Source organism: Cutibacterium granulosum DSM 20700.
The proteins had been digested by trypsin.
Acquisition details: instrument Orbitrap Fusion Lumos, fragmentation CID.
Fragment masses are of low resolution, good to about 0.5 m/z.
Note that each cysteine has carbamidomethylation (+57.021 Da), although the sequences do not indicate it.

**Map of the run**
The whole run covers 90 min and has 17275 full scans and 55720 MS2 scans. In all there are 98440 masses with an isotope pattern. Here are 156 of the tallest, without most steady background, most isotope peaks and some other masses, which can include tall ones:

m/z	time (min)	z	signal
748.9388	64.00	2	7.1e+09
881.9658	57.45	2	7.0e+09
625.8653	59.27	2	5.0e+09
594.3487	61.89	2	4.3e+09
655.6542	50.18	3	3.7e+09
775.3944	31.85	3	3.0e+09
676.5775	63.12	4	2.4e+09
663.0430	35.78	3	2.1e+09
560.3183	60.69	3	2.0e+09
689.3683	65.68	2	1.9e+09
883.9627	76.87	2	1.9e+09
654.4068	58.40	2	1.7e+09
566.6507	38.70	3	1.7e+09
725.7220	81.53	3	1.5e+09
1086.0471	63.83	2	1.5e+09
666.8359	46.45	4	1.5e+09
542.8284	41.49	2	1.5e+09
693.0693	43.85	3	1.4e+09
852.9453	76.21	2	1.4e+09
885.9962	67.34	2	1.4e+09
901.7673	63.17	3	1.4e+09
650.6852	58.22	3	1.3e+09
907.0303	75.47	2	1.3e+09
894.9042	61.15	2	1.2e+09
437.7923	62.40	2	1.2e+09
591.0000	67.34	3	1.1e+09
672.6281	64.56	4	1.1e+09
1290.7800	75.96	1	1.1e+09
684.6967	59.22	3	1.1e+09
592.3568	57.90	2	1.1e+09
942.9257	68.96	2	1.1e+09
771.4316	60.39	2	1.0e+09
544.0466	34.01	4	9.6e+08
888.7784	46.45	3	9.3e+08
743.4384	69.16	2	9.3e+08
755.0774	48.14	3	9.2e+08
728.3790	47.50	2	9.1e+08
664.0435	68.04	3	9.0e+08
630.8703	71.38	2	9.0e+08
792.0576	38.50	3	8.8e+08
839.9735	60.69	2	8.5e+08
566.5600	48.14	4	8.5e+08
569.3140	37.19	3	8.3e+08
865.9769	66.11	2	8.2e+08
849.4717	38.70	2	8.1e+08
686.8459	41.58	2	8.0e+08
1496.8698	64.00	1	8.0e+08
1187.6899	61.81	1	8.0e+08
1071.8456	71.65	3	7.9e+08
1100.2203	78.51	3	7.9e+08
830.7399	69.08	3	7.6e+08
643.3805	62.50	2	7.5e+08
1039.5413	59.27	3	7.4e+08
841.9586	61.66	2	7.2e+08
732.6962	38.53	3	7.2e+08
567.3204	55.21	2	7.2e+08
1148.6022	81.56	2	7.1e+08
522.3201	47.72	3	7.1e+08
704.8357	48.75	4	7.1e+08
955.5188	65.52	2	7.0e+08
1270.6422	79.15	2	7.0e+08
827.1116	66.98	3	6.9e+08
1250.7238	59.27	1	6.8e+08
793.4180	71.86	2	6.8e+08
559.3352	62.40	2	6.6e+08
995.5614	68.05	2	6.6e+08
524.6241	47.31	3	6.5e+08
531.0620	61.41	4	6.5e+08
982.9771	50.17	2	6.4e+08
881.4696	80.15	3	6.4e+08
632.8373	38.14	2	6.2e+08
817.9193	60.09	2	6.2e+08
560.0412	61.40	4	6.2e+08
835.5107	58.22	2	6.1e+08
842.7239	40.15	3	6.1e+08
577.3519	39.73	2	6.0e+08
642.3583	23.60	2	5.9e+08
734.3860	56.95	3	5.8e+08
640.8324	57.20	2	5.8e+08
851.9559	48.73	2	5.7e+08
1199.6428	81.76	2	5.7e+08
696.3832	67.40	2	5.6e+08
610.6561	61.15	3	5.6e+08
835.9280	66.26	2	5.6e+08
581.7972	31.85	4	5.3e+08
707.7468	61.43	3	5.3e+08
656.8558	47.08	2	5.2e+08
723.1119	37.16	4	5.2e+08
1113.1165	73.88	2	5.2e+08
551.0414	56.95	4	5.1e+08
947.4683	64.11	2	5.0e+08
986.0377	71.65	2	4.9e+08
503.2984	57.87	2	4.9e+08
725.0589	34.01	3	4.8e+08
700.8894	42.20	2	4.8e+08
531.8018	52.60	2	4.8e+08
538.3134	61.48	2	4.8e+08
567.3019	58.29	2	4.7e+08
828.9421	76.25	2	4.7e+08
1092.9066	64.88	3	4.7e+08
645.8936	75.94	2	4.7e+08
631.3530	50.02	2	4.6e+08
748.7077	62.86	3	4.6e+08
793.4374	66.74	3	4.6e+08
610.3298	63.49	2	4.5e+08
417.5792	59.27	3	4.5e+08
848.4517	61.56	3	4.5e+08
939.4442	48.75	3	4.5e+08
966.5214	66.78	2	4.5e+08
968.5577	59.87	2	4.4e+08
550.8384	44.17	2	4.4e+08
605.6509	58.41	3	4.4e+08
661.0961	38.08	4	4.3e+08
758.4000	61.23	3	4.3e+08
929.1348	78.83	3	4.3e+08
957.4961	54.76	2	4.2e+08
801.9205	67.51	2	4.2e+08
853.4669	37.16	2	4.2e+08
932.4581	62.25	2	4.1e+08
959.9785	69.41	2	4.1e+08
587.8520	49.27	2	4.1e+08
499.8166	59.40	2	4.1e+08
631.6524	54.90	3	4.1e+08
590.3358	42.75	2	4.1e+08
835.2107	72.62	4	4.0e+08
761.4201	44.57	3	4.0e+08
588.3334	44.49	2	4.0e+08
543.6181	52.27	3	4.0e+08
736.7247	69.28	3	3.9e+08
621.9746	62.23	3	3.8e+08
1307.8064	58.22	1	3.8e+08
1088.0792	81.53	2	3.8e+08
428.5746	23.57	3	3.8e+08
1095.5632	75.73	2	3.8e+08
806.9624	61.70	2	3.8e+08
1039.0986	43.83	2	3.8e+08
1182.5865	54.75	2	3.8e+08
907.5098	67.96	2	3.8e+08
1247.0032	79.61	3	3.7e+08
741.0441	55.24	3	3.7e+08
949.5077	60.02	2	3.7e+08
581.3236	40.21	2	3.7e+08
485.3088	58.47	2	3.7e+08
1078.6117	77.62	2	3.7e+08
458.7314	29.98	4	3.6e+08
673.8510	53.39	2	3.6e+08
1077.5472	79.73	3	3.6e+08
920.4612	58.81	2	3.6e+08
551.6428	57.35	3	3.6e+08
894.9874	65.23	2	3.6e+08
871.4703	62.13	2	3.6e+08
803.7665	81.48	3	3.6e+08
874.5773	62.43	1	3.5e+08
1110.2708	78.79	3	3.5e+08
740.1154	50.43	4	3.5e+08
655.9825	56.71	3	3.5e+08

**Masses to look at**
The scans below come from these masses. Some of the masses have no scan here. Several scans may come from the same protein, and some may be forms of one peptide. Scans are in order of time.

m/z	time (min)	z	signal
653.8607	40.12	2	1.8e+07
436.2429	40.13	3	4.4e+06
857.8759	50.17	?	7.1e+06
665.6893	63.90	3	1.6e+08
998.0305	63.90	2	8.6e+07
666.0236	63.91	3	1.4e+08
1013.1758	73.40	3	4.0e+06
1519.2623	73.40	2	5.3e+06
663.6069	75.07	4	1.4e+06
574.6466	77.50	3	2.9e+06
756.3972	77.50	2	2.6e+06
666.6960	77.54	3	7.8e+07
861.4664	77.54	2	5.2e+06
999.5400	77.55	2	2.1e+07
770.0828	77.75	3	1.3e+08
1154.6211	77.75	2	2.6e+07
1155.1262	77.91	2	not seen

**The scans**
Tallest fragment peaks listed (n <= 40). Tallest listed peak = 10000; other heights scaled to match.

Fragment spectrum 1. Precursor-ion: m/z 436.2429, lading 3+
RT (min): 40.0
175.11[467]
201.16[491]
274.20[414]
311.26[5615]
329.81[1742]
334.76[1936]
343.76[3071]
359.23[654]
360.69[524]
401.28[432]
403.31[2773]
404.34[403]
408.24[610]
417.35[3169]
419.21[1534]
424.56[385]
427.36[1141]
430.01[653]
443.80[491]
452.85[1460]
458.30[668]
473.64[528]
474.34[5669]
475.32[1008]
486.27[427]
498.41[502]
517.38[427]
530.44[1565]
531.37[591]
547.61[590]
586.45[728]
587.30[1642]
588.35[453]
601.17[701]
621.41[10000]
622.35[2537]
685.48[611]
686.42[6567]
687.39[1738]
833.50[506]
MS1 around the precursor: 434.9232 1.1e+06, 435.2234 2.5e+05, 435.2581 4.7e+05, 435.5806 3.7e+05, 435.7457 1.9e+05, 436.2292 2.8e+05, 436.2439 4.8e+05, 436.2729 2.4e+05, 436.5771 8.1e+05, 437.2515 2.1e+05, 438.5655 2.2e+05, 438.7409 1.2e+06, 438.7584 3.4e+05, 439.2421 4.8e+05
Peak annotations: 175.11 [y_1], 274.20 [y_2], 311.26 [y_5²⁺], 334.76 [b_6-H2O²⁺], 343.76 [b_6²⁺], 360.69 [y_6²⁺], 403.31 [y_3], 404.34 [y_3 isotope], 408.24 [b_7-H2O²⁺], 417.35 [b_7²⁺], 443.80 [b_8-H2O²⁺], 452.85 [b_8²⁺], 458.30 [a_4], 474.34 [y_4], 475.32 [y_4 isotope], 486.27 [b_4], 517.38 [b_9²⁺], 587.30 [b_5], 588.35 [b_5 isotope], 621.41 [y_5], 622.35 [y_5 isotope], 686.42 [b_6], 687.39 [b_6 isotope], 833.50 [b_7]
Proposed sequence: SRLETVFAEVR, 0.99

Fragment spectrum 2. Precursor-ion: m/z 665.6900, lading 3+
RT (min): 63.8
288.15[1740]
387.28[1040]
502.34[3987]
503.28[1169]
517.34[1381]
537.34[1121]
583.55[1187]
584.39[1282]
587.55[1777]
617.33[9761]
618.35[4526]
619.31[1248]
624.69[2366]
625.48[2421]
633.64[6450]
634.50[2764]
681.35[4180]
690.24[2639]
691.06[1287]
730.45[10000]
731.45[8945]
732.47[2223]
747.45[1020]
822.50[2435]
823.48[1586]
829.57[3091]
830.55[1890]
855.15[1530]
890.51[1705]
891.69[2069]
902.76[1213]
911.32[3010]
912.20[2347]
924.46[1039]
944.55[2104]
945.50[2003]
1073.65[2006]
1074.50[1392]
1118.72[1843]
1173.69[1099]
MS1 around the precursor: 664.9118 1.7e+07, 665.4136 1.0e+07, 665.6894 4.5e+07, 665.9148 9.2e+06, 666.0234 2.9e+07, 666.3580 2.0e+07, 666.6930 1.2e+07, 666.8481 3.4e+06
Peak annotations: 288.15 [y_2], 387.28 [y_3], 502.34 [y_4], 503.28 [y_4 isotope], 517.34 [b_11-H2O²⁺], 537.34 [b_6], 587.55 [y_10²⁺], 617.33 [y_5], 618.35 [y_5 isotope], 633.64 [b_13²⁺], 690.24 [b_14²⁺], 730.45 [y_6], 747.45 [b_15²⁺], 822.50 [b_9], 823.48 [b_9 isotope], 829.57 [y_7], 830.55 [y_7 isotope], 911.32 [b_18²⁺], 944.55 [y_8], 1173.69 [y_10]
Proposed sequence: GHIGTATAITQDVLDDVIR, 0.99

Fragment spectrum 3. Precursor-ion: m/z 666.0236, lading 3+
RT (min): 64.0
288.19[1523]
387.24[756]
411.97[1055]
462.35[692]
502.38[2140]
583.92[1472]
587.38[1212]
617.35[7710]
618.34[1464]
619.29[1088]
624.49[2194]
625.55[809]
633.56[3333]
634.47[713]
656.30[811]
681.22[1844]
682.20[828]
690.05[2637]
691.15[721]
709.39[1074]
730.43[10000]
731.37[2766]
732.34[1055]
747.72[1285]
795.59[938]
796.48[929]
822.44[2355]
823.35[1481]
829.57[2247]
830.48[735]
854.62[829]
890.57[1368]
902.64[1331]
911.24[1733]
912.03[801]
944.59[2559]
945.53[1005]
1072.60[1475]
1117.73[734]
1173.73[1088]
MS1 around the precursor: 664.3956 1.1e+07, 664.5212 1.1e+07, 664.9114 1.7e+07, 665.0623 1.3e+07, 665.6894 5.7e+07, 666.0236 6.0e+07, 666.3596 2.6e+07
Peak annotations: 288.19 [y_2], 387.24 [y_3], 411.97 [b_9²⁺], 462.35 [b_10²⁺], 502.38 [y_4], 583.92 [b_12²⁺], 587.38 [y_10²⁺], 617.35 [y_5], 618.34 [y_5 isotope], 624.49 [b_13-H2O²⁺], 633.56 [b_13²⁺], 690.05 [b_14²⁺], 709.39 [b_8], 730.43 [y_6], 731.37 [y_6 isotope], 747.72 [b_15²⁺], 822.44 [b_9], 823.35 [b_9 isotope], 829.57 [y_7], 830.48 [y_7 isotope], 854.62 [b_17²⁺], 911.24 [b_18²⁺], 944.59 [y_8], 945.53 [y_8 isotope], 1072.60 [y_9], 1173.73 [y_10]
Proposed sequence: GHIGTATAITQDVLDDVIR selected as M+1, 0.99

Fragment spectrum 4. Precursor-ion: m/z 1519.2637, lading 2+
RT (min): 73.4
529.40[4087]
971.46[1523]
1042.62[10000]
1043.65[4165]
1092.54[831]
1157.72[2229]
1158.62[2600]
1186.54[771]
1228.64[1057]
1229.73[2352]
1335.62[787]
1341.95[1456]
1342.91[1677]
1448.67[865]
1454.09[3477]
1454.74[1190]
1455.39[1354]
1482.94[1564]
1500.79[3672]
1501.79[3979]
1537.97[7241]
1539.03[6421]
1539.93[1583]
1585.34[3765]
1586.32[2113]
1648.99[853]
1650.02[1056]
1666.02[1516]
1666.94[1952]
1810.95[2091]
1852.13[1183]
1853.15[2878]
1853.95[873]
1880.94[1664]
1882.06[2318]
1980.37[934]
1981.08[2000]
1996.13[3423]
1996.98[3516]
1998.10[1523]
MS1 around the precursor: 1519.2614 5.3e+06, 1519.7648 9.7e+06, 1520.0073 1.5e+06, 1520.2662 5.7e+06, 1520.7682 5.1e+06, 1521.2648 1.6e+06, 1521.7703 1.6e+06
Peak annotations: 529.40 [y_5], 971.46 [b_10], 1042.62 [y_10], 1043.65 [y_10 isotope], 1157.72 [y_11], 1158.62 [a_13], 1186.54 [b_13], 1228.64 [y_12], 1341.95 [y_13], 1448.67 [y_28²⁺], 1482.94 [b_15-H2O], 1500.79 [b_15], 1501.79 [b_15 isotope], 1537.97 [y_15], 1539.03 [y_15 isotope], 1648.99 [y_16-NH3], 1650.02 [y_16-NH3 isotope], 1666.02 [y_16], 1666.94 [y_16 isotope], 1852.13 [y_17], 1880.94 [b_19], 1882.06 [b_19 isotope], 1980.37 [y_19], 1996.13 [b_20], 1996.98 [b_20 isotope]
Proposed sequence: AATSDPSELVSGAWQPVLADPSITDPSAVR, 0.90

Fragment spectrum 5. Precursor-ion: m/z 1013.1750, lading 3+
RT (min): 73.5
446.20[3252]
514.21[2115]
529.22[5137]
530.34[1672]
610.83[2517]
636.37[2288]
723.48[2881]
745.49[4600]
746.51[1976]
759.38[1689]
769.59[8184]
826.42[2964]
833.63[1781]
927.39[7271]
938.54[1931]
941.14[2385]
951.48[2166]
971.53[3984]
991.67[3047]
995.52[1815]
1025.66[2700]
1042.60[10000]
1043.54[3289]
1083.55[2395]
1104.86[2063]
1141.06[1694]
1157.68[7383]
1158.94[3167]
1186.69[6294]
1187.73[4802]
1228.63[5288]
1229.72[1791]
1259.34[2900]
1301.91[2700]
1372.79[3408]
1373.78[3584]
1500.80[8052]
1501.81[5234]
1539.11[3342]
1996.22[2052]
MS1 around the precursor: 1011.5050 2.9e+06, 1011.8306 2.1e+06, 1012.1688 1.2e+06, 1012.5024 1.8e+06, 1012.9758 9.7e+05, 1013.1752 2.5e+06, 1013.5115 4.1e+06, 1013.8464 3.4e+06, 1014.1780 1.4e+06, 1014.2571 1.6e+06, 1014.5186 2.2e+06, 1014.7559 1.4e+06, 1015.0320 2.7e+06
Same neutral mass as scan 4, in a different charge state and at about the same time. The peaks in common include that scan's b_10, b_13, b_15, b_20, y_5, y_10, y_11 and y_12.
Peak annotations: 446.20 [b_5], 529.22 [y_5], 530.34 [y_5 isotope], 745.49 [y_7], 746.51 [y_7 isotope], 759.38 [b_8], 769.59 [y_15²⁺], 833.63 [y_16²⁺], 941.14 [b_19²⁺], 971.53 [b_10], 1042.60 [y_10], 1043.54 [y_10 isotope], 1083.55 [y_21²⁺], 1157.68 [y_11], 1186.69 [b_13], 1187.73 [b_13 isotope], 1228.63 [y_12], 1229.72 [y_12 isotope], 1372.79 [b_14], 1373.78 [b_28-H2O²⁺], 1500.80 [b_15], 1501.81 [b_15 isotope], 1996.22 [b_20]
Proposed sequence: AATSDPSELVSGAWQPVLADPSITDPSAVR, 0.90

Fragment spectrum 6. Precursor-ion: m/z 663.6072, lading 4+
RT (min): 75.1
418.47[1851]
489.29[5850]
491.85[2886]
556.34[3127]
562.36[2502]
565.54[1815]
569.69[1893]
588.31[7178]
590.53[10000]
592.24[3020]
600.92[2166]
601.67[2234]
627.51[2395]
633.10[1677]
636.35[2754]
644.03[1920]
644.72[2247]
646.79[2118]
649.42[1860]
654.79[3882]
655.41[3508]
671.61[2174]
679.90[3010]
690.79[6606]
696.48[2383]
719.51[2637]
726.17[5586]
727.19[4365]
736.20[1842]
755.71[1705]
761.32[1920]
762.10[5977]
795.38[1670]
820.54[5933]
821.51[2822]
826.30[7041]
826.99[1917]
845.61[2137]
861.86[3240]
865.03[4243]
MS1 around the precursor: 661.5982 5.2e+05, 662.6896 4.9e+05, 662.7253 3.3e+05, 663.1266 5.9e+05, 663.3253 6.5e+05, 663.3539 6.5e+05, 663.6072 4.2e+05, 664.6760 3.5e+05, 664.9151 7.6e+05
Peak annotations: 565.54 [b_10²⁺], 590.53 [y_11²⁺], 600.92 [b_11²⁺], 627.51 [b_12-H2O²⁺], 636.35 [b_12²⁺], 646.79 [y_12²⁺], 679.90 [b_13²⁺], 690.79 [y_13²⁺], 696.48 [y_6], 726.17 [y_14²⁺], 761.32 [y_15²⁺], 826.30 [y_16²⁺ or b_24³⁺], 861.86 [y_17²⁺], 865.03 [b_17²⁺]
Proposed sequence: EGRIDWATAEAASLGSLLIEGVHVR selected as M+1, 0.90

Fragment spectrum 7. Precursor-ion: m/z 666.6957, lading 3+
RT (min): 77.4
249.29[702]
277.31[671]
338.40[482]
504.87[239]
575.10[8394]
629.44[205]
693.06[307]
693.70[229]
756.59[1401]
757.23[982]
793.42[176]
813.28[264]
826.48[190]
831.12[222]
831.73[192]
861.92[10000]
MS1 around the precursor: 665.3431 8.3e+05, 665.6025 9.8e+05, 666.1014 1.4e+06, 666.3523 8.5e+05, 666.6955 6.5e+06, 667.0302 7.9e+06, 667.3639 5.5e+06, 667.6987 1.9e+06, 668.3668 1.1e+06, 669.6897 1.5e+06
Peak annotations: 249.29 [a_2], 277.31 [b_2], 338.40 [y_2], 504.87 [y_13³⁺], 575.10 [y_15³⁺], 756.59 [y_13²⁺], 813.28 [y_14²⁺], 831.12 [b_15²⁺], 861.92 [y_15²⁺]
Proposed sequence: LYPLPLDELAHVLADYR, 0.90

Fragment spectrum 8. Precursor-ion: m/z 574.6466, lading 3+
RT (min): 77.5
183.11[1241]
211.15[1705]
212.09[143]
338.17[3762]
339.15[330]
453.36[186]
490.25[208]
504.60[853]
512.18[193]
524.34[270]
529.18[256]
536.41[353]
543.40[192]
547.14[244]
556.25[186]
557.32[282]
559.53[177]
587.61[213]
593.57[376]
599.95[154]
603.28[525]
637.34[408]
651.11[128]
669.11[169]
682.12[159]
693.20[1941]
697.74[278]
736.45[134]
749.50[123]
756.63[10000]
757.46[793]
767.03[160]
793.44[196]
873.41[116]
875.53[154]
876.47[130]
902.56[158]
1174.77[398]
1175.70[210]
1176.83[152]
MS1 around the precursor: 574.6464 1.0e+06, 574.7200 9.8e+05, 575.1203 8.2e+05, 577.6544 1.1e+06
Relative to scan 7, this peptide measures about 276.15 Da lighter. Recurring here: that scan's y_2, y_13²⁺ and y_13³⁺. Shifted by that mass, divided by the ion's charge: that scan's b_15²⁺ to 693.20 (b_13²⁺ here).
Peak annotations: 183.11 [a_2], 211.15 [b_2], 338.17 [y_2], 504.60 [y_13³⁺], 524.34 [y_4], 529.18 [y_9²⁺], 536.41 [b_5], 637.34 [y_5], 693.20 [b_13²⁺], 736.45 [y_6], 756.63 [y_13²⁺]
Proposed sequence: PLPLDELAHVLADYR, 0.99

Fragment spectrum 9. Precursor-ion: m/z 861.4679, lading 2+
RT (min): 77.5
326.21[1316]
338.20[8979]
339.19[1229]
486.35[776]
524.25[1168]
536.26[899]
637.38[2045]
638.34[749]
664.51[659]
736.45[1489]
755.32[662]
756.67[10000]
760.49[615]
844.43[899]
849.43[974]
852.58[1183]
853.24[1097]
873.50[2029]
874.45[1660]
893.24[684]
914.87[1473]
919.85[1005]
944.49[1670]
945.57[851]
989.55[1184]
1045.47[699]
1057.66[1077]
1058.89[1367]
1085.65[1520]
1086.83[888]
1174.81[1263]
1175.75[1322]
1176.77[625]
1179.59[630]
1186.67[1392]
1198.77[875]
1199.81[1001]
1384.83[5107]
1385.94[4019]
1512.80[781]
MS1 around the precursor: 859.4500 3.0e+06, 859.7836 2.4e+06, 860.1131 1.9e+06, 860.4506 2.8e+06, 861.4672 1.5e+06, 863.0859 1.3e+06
The same neutral mass as scan 8, in a different charge state and at about the same time. Shared peaks include scan 8's b_5, y_2, y_4, y_5, y_6 and y_13²⁺.
Peak annotations: 338.20 [y_2], 524.25 [y_4], 536.26 [b_5], 637.38 [y_5], 638.34 [y_5 isotope], 736.45 [y_6], 756.67 [y_13²⁺], 760.49 [b_7-H2O], 849.43 [b_8], 852.58 [precursor-H2O²⁺], 873.50 [y_7], 944.49 [y_8], 945.57 [y_8 isotope], 1057.66 [y_9], 1085.65 [b_10], 1086.83 [b_10 isotope], 1186.67 [y_10], 1198.77 [b_11], 1384.83 [b_13], 1385.94 [b_13 isotope]
Proposed sequence: PLPLDELAHVLADYR, 0.99

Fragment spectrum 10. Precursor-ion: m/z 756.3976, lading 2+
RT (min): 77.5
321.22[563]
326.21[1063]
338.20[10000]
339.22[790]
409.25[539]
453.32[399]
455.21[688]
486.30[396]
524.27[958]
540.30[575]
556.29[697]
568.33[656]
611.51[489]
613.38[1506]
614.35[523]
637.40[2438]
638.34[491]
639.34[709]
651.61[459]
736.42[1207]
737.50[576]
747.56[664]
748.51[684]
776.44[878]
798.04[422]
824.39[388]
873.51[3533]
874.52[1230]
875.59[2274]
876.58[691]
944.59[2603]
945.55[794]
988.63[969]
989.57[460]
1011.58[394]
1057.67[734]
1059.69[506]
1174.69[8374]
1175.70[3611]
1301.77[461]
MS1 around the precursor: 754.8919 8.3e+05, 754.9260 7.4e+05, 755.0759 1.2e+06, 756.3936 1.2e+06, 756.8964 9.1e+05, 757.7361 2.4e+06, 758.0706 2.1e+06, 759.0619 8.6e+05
Against scan 8, the neutral mass is about 210.14 Da lighter. The two peak together, so the shorter may have broken off the longer in the ion source. The peaks in common include that scan's y_2, y_4, y_5 and y_6. Shifted by that mass, divided by the ion's charge: scan 8's b_5 to 326.21 (b_3 here), y_13²⁺ to 651.61 (y_11²⁺ here).
Peak annotations: 321.22 [y_2-NH3], 326.21 [b_3], 338.20 [y_2], 453.32 [y_3], 455.21 [b_4], 524.27 [y_4], 540.30 [a_5], 568.33 [b_5], 637.40 [y_5], 638.34 [y_5 isotope], 639.34 [b_6], 651.61 [y_11²⁺], 736.42 [y_6], 737.50 [y_6 isotope], 747.56 [precursor-H2O²⁺], 776.44 [b_7], 873.51 [y_7], 874.52 [y_7 isotope], 875.59 [b_8], 876.58 [b_8 isotope], 944.59 [y_8], 945.55 [y_8 isotope], 988.63 [b_9], 989.57 [b_9 isotope], 1057.67 [y_9], 1059.69 [b_10], 1174.69 [b_11], 1175.70 [b_11 isotope], 1301.77 [y_11]
Proposed sequence: PLDELAHVLADYR, 0.99

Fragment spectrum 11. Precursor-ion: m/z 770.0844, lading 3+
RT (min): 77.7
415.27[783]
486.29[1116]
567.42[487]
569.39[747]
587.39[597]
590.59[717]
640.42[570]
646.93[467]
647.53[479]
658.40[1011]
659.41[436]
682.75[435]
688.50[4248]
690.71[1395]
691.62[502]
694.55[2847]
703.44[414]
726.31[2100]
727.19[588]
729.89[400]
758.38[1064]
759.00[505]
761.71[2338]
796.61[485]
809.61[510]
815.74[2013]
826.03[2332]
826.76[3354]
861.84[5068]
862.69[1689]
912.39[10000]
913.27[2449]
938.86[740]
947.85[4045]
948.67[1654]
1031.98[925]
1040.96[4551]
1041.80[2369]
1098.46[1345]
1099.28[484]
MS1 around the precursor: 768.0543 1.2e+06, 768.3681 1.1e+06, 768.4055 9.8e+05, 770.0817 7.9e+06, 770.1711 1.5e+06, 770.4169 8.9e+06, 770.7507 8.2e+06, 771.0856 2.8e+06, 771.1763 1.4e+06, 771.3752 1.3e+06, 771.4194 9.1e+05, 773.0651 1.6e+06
Peak annotations: 415.27 [b_3], 486.29 [b_4], 567.42 [y_5], 569.39 [b_5-H2O], 587.39 [b_5], 590.59 [y_11²⁺], 640.42 [b_6-H2O], 646.93 [y_12²⁺], 658.40 [b_6], 659.41 [b_6 isotope], 690.71 [y_13²⁺], 726.31 [y_14²⁺], 761.71 [y_15²⁺], 809.61 [y_7], 826.03 [y_16²⁺], 861.84 [y_17²⁺], 912.39 [y_18²⁺], 947.85 [y_19²⁺], 1040.96 [y_20²⁺], 1098.46 [y_21²⁺]
Proposed sequence: IDWATAEAASLGSLLIEGVHVR, 0.99

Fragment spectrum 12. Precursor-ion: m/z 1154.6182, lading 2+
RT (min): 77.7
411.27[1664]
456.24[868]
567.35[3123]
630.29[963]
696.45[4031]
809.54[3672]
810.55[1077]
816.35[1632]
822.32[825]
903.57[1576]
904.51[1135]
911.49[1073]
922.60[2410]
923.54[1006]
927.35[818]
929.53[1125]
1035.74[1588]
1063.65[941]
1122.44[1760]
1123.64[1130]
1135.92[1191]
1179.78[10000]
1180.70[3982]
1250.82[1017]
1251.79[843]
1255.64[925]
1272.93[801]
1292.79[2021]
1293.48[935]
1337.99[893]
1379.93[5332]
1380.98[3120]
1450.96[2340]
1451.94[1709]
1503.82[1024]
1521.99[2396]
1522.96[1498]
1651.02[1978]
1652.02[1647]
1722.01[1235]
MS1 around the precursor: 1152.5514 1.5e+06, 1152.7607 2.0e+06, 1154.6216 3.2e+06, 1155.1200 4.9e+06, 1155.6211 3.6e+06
Peak annotations: 411.27 [y_3], 567.35 [y_5], 696.45 [y_6], 809.54 [y_7], 810.55 [y_7 isotope], 911.49 [b_9-H2O], 922.60 [y_8], 923.54 [y_8 isotope], 929.53 [b_9], 1035.74 [y_9], 1179.78 [y_11], 1180.70 [y_11 isotope], 1255.64 [b_13-H2O], 1292.79 [y_12], 1379.93 [y_13], 1380.98 [y_13 isotope], 1450.96 [y_14], 1451.94 [y_14 isotope], 1521.99 [y_15], 1522.96 [y_15 isotope], 1651.02 [y_16], 1652.02 [y_16 isotope], 1722.01 [y_17]
Proposed sequence: IDWATAEAASLGSLLIEGVHVR, 0.99

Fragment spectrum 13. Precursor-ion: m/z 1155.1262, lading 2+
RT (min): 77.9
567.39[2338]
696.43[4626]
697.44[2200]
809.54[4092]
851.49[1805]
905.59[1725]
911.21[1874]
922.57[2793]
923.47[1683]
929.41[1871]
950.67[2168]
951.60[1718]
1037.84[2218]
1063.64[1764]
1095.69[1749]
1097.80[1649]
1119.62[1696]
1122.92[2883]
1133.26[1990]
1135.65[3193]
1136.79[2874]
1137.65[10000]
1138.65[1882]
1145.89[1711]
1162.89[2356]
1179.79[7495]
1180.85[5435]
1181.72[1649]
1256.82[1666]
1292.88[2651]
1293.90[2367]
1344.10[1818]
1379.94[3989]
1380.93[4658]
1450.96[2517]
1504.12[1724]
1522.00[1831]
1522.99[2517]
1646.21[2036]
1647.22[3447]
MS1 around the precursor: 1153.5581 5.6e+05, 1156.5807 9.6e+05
Peak annotations: 567.39 [y_5], 696.43 [y_6], 697.44 [y_6 isotope], 809.54 [y_7], 905.59 [y_8-NH3], 922.57 [y_8], 923.47 [y_8 isotope], 929.41 [b_9], 1122.92 [y_10], 1145.89 [precursor-H2O²⁺], 1179.79 [y_11], 1180.85 [y_11 isotope], 1292.88 [y_12], 1293.90 [y_12 isotope], 1379.94 [y_13], 1450.96 [y_14], 1522.00 [y_15]
Proposed sequence: IDWATAEAASLGSLLIEGVHVR selected as M+1, 0.99

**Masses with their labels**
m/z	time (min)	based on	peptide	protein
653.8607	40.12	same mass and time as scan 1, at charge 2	SRLETVFAEVR	kgd
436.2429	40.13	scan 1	SRLETVFAEVR	kgd
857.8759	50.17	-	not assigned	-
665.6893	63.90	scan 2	GHIGTATAITQDVLDDVIR	kgd
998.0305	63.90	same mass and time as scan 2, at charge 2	GHIGTATAITQDVLDDVIR	kgd
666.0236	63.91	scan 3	GHIGTATAITQDVLDDVIR selected as M+1	kgd
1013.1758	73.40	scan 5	AATSDPSELVSGAWQPVLADPSITDPSAVR	kgd
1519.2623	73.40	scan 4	AATSDPSELVSGAWQPVLADPSITDPSAVR	kgd
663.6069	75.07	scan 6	EGRIDWATAEAASLGSLLIEGVHVR selected as M+1	kgd
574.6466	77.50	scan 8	PLPLDELAHVLADYR	kgd
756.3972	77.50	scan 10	PLDELAHVLADYR	kgd
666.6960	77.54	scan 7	LYPLPLDELAHVLADYR	kgd
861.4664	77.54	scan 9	PLPLDELAHVLADYR	kgd
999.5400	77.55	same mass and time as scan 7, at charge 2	LYPLPLDELAHVLADYR	kgd
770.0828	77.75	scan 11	IDWATAEAASLGSLLIEGVHVR	kgd
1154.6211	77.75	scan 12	IDWATAEAASLGSLLIEGVHVR	kgd
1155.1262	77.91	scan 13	IDWATAEAASLGSLLIEGVHVR selected as M+1	kgd

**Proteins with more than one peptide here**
- Scans 1, 2, 3, 4, 5, 6, 7, 8, 9, 10, 11, 12 and 13: 8 peptides of Alpha-ketoglutarate decarboxylase (kgd, A0A9X5LU15). These scans cover residues 832-842, 861-879, 907-931, 1105-1134 and 1168-1184 of its 1259 residues.